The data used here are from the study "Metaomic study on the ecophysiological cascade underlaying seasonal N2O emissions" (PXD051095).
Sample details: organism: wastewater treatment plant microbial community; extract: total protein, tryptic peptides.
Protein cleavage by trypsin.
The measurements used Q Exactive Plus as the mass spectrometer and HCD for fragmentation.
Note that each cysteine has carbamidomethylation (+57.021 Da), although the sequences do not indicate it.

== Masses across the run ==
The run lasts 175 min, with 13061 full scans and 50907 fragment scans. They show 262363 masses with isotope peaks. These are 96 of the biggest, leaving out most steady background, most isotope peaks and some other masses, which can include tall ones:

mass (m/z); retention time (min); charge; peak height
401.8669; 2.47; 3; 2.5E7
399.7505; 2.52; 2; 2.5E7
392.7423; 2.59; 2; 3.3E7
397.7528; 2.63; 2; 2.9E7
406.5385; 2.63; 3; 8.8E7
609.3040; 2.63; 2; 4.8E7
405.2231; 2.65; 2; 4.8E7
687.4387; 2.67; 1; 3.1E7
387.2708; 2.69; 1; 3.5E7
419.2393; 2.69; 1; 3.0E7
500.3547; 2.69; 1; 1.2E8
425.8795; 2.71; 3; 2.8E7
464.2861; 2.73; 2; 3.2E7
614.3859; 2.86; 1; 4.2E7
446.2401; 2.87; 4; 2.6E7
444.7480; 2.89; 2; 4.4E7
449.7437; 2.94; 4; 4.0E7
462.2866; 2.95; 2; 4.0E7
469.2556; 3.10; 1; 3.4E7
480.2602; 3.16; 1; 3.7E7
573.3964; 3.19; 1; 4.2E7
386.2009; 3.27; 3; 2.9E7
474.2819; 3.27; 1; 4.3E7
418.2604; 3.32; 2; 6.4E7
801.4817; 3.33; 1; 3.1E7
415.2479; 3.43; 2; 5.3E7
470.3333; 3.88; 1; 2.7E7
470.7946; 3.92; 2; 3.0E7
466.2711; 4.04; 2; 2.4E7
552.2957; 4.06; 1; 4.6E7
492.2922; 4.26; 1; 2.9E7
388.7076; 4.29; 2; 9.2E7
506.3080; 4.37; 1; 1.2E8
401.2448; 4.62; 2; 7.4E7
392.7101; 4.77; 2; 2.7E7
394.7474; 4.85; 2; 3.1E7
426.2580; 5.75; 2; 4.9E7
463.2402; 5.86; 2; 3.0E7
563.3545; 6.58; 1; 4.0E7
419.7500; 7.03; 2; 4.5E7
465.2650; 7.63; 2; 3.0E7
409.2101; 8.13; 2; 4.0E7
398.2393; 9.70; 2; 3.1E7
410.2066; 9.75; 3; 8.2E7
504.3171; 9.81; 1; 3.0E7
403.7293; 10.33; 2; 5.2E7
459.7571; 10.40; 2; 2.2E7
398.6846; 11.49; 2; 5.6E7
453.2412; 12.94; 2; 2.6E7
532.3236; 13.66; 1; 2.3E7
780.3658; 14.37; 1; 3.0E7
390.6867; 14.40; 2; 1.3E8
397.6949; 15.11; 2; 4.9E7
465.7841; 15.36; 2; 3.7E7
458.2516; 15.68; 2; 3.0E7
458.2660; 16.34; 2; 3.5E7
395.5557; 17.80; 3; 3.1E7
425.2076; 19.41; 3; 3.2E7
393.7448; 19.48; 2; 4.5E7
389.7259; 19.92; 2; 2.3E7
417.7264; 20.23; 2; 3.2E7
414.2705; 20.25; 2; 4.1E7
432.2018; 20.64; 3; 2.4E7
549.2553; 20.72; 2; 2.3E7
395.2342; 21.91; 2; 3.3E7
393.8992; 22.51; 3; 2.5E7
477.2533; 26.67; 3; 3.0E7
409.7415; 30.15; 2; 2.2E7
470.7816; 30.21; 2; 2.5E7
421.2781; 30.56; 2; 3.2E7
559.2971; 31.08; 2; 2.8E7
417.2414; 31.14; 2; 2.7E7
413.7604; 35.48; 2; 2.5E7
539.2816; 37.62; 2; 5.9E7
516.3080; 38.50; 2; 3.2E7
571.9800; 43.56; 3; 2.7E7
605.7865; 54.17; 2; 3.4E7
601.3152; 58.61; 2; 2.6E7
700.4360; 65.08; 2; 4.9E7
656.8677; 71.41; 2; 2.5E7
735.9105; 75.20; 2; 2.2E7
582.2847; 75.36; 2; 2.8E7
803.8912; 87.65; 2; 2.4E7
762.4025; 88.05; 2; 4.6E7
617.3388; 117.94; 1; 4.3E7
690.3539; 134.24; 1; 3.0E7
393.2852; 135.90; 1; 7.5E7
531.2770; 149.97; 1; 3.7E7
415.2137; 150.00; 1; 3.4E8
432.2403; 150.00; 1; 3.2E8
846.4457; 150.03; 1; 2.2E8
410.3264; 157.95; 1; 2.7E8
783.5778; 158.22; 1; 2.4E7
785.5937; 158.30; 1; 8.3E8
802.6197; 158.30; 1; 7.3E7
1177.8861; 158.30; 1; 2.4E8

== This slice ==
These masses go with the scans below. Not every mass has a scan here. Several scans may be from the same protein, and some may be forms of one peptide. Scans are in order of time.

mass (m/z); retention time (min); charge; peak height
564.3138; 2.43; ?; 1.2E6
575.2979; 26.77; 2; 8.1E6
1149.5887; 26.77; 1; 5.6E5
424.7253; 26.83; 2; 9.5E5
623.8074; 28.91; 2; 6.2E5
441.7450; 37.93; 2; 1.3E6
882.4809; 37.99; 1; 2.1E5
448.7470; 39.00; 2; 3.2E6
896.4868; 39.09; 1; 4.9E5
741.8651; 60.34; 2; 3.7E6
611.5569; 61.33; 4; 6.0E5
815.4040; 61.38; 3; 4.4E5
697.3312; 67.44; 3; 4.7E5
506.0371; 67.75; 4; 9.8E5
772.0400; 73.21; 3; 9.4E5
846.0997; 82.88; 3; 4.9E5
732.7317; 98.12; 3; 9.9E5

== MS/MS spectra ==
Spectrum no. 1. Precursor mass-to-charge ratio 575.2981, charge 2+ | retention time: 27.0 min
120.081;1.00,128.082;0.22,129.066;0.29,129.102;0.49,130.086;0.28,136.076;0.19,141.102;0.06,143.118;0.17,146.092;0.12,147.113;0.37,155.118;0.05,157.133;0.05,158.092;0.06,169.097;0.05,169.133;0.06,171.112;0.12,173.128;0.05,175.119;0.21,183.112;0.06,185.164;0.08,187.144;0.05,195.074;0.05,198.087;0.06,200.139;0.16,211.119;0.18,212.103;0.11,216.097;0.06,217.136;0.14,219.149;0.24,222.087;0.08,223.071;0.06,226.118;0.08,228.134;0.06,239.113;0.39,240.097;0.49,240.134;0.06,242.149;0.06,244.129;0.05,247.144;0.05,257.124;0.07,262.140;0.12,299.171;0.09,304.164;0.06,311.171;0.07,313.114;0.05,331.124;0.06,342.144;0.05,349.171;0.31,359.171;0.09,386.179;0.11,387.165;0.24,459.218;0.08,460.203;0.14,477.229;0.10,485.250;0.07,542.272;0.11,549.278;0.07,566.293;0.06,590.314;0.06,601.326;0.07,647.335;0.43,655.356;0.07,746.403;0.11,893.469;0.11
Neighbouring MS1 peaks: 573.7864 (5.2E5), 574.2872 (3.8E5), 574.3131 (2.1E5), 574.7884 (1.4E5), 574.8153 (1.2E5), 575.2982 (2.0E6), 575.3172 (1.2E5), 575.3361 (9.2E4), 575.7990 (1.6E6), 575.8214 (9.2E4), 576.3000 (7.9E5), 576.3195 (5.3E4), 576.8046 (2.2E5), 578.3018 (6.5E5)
Assignment: QQFVGLQSDK (99%)
Source protein: Porin (E4Q23_03640, A0ABX1TRQ4, Candidatus Accumulibacter)
Labelled peaks:
y1: 147.113
y2: 262.140
y3: 349.171
y4: 477.229
y5: 590.314
y6: 647.335
y7: 746.403
y8: 893.469
b2: 257.124
y1-H2O: 129.102
y1-NH3: 130.086
y2-H2O: 244.129
y4-H2O: 459.218
y4-NH3: 460.203
b2-H2O: 239.113
b2-NH3: 240.097
b3-H2O: 386.179
b3-NH3: 387.165
b4-H2O: 485.250
b5-H2O: 542.272
b6-H2O: 655.356
p-H2O^2+: 566.293
int(GL-CO): 143.118
int(GL): 171.112
int(QS-H2O): 198.087
int(QS): 216.097
int(FV-CO): 219.149
int(LQ): 242.149
int(FV): 247.144
int(GLQ): 299.171
int(FVG): 304.164
int(QSD-H2O): 313.114
int(QSD): 331.124
imm F: 120.081

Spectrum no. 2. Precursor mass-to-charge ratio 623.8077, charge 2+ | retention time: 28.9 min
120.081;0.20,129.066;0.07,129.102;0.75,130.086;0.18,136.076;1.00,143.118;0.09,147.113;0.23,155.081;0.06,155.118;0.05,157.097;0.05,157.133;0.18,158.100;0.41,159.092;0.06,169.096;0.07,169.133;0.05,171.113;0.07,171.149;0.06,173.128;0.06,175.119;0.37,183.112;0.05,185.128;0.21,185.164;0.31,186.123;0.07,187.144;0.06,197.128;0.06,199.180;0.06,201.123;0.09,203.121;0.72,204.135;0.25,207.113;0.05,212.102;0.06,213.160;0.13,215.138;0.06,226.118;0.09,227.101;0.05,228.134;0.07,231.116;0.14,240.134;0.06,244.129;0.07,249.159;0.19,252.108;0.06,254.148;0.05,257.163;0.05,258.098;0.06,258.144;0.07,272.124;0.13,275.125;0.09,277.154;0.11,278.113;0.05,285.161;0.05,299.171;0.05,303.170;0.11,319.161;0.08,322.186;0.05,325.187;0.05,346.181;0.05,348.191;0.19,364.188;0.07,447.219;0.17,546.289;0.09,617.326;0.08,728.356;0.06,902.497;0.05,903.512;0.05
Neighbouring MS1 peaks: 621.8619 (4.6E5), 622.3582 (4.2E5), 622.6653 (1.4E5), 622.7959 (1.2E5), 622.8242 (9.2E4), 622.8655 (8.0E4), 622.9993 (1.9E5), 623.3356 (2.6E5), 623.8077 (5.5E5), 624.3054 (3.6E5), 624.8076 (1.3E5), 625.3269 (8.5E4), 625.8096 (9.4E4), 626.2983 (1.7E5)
Assignment: MVDGVQAVGADGK (99%)
Source protein: a variant or close relative of Cation/acetate symporter ActP (ACCUM_1158, A0A5S4ET89, Candidatus Accumulibacter)
Labelled peaks:
y1: 147.113
y2: 204.135
y3: 319.161
y5: 447.219
y6: 546.289
y7: 617.326
b2: 231.116
y1-H2O: 129.102
y1-NH3: 130.086
y2-H2O: 186.123
y8-NH3: 728.356
y8-H2O^2+: 364.188
a2: 203.121
int(AVG): 228.134
int(VDG): 272.124
int(VQA): 299.171

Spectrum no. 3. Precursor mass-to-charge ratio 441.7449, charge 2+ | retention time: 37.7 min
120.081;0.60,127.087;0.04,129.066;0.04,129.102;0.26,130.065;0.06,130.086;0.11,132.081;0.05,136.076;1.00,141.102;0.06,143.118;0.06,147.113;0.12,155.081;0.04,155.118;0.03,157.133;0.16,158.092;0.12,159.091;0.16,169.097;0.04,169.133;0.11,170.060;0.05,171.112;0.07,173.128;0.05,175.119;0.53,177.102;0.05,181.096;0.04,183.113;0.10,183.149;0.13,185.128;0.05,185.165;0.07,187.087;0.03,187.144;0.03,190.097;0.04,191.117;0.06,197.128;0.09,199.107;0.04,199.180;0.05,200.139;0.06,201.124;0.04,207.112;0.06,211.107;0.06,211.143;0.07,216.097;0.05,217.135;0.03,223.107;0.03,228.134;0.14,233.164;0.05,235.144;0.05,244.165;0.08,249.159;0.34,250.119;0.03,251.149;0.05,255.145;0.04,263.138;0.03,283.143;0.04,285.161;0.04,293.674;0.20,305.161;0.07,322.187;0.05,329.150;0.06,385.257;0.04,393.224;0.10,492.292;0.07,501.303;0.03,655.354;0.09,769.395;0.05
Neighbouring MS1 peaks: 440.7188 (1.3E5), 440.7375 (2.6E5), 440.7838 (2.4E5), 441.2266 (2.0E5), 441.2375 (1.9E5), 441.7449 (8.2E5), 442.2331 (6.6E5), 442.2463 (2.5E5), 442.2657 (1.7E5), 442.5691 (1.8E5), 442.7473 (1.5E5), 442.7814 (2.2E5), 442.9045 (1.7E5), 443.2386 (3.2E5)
Assignment: LGGYGFLR (90%)
Source protein: NADH-quinone oxidoreductase subunit M (AAW31_03825, A0A0F7KDA2, Nitrosomonas communis)
Labelled peaks:
y1: 175.119
y4: 492.292
y5: 655.354
y7: 769.395
b2: 171.112
b3: 228.134
y1-NH3: 158.092
a2: 143.118
a3: 200.139
imm F: 120.081
imm Y: 136.076

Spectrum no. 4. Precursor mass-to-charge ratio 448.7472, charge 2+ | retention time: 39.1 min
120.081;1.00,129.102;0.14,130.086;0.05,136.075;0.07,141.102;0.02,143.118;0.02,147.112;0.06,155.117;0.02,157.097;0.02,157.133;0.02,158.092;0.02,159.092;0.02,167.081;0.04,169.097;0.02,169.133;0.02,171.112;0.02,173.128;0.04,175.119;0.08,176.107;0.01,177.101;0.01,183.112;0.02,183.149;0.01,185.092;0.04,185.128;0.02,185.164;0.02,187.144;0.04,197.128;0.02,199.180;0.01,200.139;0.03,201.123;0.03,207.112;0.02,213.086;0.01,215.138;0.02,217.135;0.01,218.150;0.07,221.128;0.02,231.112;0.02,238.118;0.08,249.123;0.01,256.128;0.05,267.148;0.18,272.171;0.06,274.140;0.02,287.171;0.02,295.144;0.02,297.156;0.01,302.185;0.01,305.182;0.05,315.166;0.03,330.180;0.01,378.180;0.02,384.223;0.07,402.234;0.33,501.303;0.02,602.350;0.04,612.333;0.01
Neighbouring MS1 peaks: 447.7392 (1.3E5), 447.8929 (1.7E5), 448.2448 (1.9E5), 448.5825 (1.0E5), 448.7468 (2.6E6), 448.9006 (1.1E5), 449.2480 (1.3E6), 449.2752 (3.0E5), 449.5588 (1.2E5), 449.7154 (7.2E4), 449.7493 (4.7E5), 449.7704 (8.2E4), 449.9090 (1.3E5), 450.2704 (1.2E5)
Assignment: FFTVPSAK (99%)
Source protein: Cation/acetate symporter ActP (ACCUM_1158, A0A5S4ET89, Candidatus Accumulibacter)
Labelled peaks:
y1: 147.112
y2: 218.150
y3: 305.182
y4: 402.234
y5: 501.303
y6: 602.350
b2: 295.144
y1-H2O: 129.102
y1-NH3: 130.086
y2-H2O: 200.139
y2-NH3: 201.123
y3-H2O: 287.171
y4-H2O: 384.223
b3-H2O: 378.180
a2: 267.148
int(PS-CO): 157.097
int(PS-H2O): 167.081
int(VP-CO): 169.133
int(PS): 185.092
int(VP): 197.128
int(FT-CO): 221.128
int(FT-H2O): 231.112
int(PSA-H2O): 238.118
int(FT): 249.123
int(PSA): 256.128
imm F: 120.081

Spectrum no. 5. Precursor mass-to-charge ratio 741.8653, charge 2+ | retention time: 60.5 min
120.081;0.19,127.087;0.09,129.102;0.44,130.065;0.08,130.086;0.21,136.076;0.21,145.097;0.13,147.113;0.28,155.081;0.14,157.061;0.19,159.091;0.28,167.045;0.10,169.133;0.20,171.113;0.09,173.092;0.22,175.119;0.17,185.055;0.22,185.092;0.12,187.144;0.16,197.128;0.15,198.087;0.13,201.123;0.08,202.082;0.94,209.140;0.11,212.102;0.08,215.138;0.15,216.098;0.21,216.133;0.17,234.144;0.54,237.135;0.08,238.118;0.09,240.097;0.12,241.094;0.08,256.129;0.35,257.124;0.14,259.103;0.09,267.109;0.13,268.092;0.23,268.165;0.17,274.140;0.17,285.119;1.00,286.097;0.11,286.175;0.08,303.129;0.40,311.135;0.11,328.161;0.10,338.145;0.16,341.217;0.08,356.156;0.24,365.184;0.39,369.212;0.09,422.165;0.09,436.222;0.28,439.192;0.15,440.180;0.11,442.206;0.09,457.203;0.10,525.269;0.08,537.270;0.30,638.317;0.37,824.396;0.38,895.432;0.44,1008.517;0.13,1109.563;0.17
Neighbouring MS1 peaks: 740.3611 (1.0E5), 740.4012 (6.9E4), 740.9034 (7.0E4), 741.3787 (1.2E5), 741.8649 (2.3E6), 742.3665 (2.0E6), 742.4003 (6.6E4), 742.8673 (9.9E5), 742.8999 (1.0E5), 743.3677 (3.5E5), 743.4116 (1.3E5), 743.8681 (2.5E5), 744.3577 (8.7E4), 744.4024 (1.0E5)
Assignment: SNTATLAWTTAMSK (99%)
Source protein: Porin (E4Q23_03640, A0ABX1TRQ4, Candidatus Accumulibacter)
Labelled peaks:
y1: 147.113
y2: 234.144
y3: 365.184
y4: 436.222
y5: 537.270
y6: 638.317
y7: 824.396
y8: 895.432
y9: 1008.517
y10: 1109.563
b2: 202.082
b3: 303.129
y1-H2O: 129.102
y1-NH3: 130.086
y2-H2O: 216.133
b2-NH3: 185.055
b3-H2O: 285.119
b4-H2O: 356.156
b5-H2O: 457.203
int(TA-CO): 145.097
int(TA-H2O): 155.081
int(TA): 173.092
int(TL-CO): 187.144
int(TL-H2O): 197.128
int(NT-H2O): 198.087
int(TL): 215.138
int(NT): 216.098
int(TAT-H2O): 256.129
int(ATL-H2O): 268.165
int(TAT): 274.140
int(ATL): 286.175
imm W: 159.091

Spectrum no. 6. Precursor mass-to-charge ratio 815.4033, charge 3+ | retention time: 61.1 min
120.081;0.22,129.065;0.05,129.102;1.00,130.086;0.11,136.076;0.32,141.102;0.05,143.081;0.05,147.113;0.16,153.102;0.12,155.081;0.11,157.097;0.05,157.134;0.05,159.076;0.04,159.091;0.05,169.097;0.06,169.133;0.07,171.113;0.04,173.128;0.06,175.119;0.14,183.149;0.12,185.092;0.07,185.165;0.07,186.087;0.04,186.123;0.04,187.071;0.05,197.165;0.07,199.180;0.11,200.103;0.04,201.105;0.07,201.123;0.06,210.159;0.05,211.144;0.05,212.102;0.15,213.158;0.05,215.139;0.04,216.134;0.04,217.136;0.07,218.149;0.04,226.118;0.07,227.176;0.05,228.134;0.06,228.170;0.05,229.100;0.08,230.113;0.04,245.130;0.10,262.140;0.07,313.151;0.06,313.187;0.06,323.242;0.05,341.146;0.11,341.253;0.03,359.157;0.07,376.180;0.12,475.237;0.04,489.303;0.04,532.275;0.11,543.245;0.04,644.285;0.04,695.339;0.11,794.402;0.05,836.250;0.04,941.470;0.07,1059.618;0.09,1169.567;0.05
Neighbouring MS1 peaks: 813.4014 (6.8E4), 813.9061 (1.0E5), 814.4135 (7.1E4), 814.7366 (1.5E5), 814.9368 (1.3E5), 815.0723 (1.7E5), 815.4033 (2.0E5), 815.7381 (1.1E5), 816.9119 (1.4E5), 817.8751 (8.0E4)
Assignment: KVIMSAPSKDDTPMFVYGVNDK selected as M+2 (90%)
Source protein: Glyceraldehyde-3-phosphate dehydrogenase (SAMN06296273_1993, A0A285C095, Nitrosomonas ureae)
Labelled peaks:
y1: 147.113
y2: 262.140
y3: 376.180
y5: 532.275
y6: 695.339
y7: 794.402
y8: 941.470
y10: 1169.567
b2: 228.170
b3: 341.253
y1-H2O: 129.102
y1-NH3: 130.086
y3-NH3: 359.157
b2-H2O: 210.159
b2-NH3: 211.144
b3-H2O: 323.242
b4-NH3^2+: 228.134
int(PSK): 313.187
int(PMFV): 475.237
int(PSKDDT): 644.285
imm F: 120.081
imm Y: 136.076

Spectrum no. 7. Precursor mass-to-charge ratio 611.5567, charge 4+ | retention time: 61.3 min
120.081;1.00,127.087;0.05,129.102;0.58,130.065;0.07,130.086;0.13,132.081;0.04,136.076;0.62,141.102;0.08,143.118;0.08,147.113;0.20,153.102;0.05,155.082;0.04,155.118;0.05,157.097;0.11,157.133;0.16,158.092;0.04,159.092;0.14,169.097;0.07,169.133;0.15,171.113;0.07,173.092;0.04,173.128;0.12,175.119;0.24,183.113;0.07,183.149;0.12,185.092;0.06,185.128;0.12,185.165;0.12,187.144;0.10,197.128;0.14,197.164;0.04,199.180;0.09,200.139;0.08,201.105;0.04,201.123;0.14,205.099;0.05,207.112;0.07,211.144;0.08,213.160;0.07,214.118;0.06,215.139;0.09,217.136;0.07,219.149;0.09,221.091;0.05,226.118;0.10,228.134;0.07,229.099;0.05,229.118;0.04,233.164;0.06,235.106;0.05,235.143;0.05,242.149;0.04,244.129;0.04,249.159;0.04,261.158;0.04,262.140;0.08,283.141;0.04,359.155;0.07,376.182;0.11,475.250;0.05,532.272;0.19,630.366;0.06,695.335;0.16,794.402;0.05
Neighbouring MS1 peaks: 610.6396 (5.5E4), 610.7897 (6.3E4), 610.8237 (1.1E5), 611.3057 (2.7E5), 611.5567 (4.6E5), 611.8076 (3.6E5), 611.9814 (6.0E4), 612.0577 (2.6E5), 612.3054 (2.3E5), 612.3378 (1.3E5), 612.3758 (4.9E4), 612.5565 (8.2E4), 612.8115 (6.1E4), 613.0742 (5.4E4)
Assignment: KVIMSAPSKDDTPMFVYGVNDK selected as M+1 (90%)
Source protein: Glyceraldehyde-3-phosphate dehydrogenase (SAMN06296273_1993, A0A285C095, Nitrosomonas ureae)
Labelled peaks:
y1: 147.113
y2: 262.140
y3: 376.182
y4: 475.250
y5: 532.272
y6: 695.335
y7: 794.402
b6: 630.366
y1-H2O: 129.102
y1-NH3: 130.086
y2-H2O: 244.129
y3-NH3: 359.155
b2-NH3: 211.144
int(AP-CO): 141.102
int(GV): 157.097
int(AP): 169.097
int(PS): 185.092
int(VI-CO): 185.165
int(PM-CO): 201.105
int(VI): 213.160
int(VN): 214.118
int(YG): 221.091
int(PM): 229.099
imm F: 120.081
imm Y: 136.076

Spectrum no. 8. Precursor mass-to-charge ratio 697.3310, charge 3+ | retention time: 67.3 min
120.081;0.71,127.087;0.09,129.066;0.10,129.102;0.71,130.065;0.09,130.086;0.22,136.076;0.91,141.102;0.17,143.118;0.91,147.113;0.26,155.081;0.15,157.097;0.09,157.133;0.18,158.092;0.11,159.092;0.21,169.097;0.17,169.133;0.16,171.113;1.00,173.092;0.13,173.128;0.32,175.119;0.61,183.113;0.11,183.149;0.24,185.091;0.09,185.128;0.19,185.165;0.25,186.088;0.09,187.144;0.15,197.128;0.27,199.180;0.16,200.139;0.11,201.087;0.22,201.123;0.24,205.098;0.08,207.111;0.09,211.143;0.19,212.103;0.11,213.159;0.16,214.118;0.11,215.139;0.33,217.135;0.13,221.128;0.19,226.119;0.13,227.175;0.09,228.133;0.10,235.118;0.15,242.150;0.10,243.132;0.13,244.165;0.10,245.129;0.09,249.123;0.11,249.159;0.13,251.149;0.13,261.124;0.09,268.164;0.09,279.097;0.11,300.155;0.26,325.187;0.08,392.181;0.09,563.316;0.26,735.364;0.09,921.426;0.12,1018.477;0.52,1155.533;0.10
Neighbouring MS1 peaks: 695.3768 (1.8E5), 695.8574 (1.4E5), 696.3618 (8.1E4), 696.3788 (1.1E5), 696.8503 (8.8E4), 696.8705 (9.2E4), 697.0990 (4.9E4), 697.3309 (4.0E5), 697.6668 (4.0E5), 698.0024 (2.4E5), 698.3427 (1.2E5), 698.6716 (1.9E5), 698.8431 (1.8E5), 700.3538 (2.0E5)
Assignment: VAELYDMIHPGEGDTSTVR (90%)
Source protein: Putative antioxidant protein (BN381_130203, R4YX28, Candidatus Neomicrothrix)
Labelled peaks:
y1: 175.119
y5: 563.316
y7: 735.364
y9: 921.426
y10: 1018.477
y11: 1155.533
b2: 171.113
b3: 300.155
y1-NH3: 158.092
a2: 143.118
int(LYD): 392.181
imm Y: 136.076

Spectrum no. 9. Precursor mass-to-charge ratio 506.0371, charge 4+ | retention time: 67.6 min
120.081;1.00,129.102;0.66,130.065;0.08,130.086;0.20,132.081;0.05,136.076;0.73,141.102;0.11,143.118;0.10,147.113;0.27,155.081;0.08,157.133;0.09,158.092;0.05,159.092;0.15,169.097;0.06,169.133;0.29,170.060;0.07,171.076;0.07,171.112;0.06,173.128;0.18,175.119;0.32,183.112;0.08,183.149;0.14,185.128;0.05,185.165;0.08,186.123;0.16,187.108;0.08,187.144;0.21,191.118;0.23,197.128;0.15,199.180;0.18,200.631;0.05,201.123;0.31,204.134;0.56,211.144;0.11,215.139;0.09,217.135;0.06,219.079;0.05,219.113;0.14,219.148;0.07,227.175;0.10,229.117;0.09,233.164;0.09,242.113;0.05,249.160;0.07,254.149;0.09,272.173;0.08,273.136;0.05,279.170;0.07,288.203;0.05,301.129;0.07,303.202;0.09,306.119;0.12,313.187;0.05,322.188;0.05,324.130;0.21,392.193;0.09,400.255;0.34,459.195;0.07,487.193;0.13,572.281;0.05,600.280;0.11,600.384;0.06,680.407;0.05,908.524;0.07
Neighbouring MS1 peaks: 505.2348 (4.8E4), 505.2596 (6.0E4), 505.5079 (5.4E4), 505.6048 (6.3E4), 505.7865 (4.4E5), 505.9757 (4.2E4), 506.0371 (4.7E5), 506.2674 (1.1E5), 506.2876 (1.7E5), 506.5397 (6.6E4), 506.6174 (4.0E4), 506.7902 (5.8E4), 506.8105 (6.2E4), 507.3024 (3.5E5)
Assignment: GEHYLLEVDRPLVVPVGK selected as M+1 (90%)
Source protein: Cytochrome c oxidase subunit 2 (coxB, A0ABX1TTP6, Candidatus Accumulibacter)
Labelled peaks:
y1: 147.113
y2: 204.134
y3: 303.202
y4: 400.255
y4^2+: 200.631
b3: 324.130
b4: 487.193
b5: 600.280
y1-H2O: 129.102
y1-NH3: 130.086
y2-H2O: 186.123
y2-NH3: 187.108
y16-H2O^2+: 908.524
b3-H2O: 306.119
a4: 459.195
a5: 572.281
int(PVG): 254.149
imm Y: 136.076

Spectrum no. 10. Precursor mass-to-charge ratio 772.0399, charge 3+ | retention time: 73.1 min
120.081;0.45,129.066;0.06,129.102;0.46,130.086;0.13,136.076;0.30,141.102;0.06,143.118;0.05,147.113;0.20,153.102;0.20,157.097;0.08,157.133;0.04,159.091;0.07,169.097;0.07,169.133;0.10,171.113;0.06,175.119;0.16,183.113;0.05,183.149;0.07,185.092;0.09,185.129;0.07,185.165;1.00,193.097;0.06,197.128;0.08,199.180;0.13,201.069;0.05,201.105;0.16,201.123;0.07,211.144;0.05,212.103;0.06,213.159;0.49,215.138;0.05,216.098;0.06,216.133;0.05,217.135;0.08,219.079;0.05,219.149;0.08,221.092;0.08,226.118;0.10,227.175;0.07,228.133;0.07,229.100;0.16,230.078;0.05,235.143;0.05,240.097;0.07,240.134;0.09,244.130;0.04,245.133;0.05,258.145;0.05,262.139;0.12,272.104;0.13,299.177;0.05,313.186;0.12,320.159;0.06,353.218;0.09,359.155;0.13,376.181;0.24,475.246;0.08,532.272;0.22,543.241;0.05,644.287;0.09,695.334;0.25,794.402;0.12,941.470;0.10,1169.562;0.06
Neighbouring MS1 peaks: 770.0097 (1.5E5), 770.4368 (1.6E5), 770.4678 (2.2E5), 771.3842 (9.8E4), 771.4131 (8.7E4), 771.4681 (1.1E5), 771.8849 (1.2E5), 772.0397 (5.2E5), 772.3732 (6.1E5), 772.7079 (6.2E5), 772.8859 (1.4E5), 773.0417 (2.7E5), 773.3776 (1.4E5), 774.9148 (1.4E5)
Assignment: VIMSAPSKDDTPMFVYGVNDK (99%)
Source protein: Glyceraldehyde-3-phosphate dehydrogenase (SAMN06296273_1993, A0A285C095, Nitrosomonas ureae)
Labelled peaks:
y1: 147.113
y2: 262.139
y3: 376.181
y4: 475.246
y5: 532.272
y6: 695.334
y7: 794.402
y8: 941.470
y10: 1169.562
b2: 213.159
y1-H2O: 129.102
y1-NH3: 130.086
y2-H2O: 244.130
y3-NH3: 359.155
a2: 185.165
int(AP-CO): 141.102
int(GV): 157.097
int(AP): 169.097
int(PS): 185.092
int(YG-CO): 193.097
int(MS-H2O): 201.069
int(PM-CO): 201.105
int(SK): 216.133
int(IM-CO): 217.135
int(MS): 219.079
int(YG): 221.092
int(PM): 229.100
int(ND): 230.078
int(IM): 245.133
int(PSK): 313.186
int(VYG): 320.159
int(PSKDD): 543.241
int(PSKDDT): 644.287
imm F: 120.081
imm Y: 136.076

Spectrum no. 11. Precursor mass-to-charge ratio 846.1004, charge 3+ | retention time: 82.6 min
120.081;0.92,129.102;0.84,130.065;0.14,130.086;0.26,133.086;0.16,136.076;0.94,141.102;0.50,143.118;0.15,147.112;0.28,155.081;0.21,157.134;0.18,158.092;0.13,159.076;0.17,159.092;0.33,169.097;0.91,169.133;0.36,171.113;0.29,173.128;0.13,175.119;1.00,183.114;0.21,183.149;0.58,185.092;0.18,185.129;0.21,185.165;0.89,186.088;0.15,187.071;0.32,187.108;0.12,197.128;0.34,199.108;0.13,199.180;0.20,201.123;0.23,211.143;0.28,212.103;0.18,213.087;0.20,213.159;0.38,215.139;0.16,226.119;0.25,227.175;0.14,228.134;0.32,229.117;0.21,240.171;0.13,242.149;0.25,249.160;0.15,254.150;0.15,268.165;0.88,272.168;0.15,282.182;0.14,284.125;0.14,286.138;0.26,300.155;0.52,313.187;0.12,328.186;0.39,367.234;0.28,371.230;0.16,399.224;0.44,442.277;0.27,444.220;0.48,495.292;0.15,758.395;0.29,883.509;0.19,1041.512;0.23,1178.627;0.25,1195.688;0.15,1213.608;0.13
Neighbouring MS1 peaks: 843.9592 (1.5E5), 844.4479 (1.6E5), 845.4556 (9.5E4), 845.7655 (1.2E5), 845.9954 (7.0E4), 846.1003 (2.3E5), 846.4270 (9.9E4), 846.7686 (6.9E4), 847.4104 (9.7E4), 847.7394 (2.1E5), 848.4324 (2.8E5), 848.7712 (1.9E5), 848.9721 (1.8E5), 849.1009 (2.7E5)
Assignment: VIDALQATDANPIATPADWKPGDR selected as M+1 (90%)
Source protein: Putative antioxidant protein (BN381_130203, R4YX28, Candidatus Neomicrothrix)
Labelled peaks:
y1: 175.119
y4: 444.220
y6: 758.395
y9: 1041.512
b2: 213.159
b3: 328.186
b4: 399.224
y1-NH3: 158.092
a2: 185.165
a4: 371.230
int(PIA): 282.182
int(PAD): 284.125
int(IDA): 300.155
int(ALQ): 313.187
imm W: 159.092

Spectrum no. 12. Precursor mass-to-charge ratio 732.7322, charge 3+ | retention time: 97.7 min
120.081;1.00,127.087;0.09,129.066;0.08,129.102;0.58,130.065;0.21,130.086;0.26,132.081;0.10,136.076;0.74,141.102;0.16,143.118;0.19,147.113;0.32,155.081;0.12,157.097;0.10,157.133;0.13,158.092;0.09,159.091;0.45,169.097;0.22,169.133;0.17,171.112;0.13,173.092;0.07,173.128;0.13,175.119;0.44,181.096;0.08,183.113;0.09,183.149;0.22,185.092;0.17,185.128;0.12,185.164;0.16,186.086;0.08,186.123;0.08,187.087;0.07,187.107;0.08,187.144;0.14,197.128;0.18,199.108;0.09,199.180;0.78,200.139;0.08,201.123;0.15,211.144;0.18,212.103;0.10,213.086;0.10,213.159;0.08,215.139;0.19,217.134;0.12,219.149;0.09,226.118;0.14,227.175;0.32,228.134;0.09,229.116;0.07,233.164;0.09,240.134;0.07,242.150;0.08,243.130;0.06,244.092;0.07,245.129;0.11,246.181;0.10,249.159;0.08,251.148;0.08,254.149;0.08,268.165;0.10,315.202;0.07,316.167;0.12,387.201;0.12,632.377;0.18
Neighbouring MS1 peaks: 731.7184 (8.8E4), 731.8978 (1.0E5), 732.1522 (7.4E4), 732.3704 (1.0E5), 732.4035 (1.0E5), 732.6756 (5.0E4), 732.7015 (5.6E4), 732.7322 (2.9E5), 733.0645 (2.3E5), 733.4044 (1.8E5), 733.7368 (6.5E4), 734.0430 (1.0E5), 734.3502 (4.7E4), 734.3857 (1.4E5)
Assignment: ILTTANDVIHNWSVPAFAVK (90%)
Source protein: Cytochrome c oxidase subunit 2 (coxB, A0ABX1TTP6, Candidatus Accumulibacter)
Labelled peaks:
y1: 147.113
y2: 246.181
y5^2+: 268.165
y6: 632.377
b2: 227.175
y1-H2O: 129.102
y1-NH3: 130.086
a2: 199.180
int(PAF): 316.167
int(PAFA): 387.201
imm F: 120.081
imm W: 159.091

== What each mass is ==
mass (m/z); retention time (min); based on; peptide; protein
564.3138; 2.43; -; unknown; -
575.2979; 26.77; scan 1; QQFVGLQSDK; Porin (A0ABX1TRQ4)
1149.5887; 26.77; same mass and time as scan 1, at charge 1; QQFVGLQSDK; Porin (A0ABX1TRQ4)
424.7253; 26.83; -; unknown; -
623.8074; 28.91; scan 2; MVDGVQAVGADGK; a variant or close relative of Cation/acetate symporter ActP (A0A5S4ET89)
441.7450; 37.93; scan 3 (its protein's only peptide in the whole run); LGGYGFLR; NADH-quinone oxidoreductase subunit M (A0A0F7KDA2) (rests on one peptide)
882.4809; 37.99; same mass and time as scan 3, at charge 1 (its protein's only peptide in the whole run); LGGYGFLR; NADH-quinone oxidoreductase subunit M (A0A0F7KDA2) (rests on one peptide)
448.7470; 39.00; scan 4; FFTVPSAK; Cation/acetate symporter ActP (A0A5S4ET89)
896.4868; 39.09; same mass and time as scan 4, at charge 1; FFTVPSAK; Cation/acetate symporter ActP (A0A5S4ET89)
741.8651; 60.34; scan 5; SNTATLAWTTAMSK; Porin (A0ABX1TRQ4)
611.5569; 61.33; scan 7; KVIMSAPSKDDTPMFVYGVNDK selected as M+1; Glyceraldehyde-3-phosphate dehydrogenase (A0A285C095)
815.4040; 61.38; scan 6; KVIMSAPSKDDTPMFVYGVNDK selected as M+2; Glyceraldehyde-3-phosphate dehydrogenase (A0A285C095)
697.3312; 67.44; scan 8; VAELYDMIHPGEGDTSTVR; Putative antioxidant protein (R4YX28)
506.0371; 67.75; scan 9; GEHYLLEVDRPLVVPVGK selected as M+1; coxB
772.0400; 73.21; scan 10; VIMSAPSKDDTPMFVYGVNDK; Glyceraldehyde-3-phosphate dehydrogenase (A0A285C095)
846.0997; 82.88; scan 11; VIDALQATDANPIATPADWKPGDR selected as M+1; Putative antioxidant protein (R4YX28)
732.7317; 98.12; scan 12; ILTTANDVIHNWSVPAFAVK; coxB

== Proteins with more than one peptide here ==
- Scans 1 and 5: 2 peptides of Porin (E4Q23_03640, A0ABX1TRQ4, Candidatus Accumulibacter). These scans cover residues 110-119 and 336-349 of its 396 residues.
- Scans 2 and 4: 2 peptides of Cation/acetate symporter ActP (ACCUM_1158, A0A5S4ET89, Candidatus Accumulibacter) or of its close relatives.
- Scans 6, 7 and 10: 2 peptides of Glyceraldehyde-3-phosphate dehydrogenase (SAMN06296273_1993, A0A285C095, Nitrosomonas ureae). These scans cover residues 117-138 of its 332 residues.
- Scans 8 and 11: 2 peptides of Putative antioxidant protein (BN381_130203, R4YX28, Candidatus Neomicrothrix). These scans cover residues 104-122 and 153-176 of its 209 residues.
- Scans 9 and 12: 2 peptides of Cytochrome c oxidase subunit 2 (coxB, A0ABX1TTP6, Candidatus Accumulibacter). These scans cover residues 176-193 and 197-216 of its 389 residues.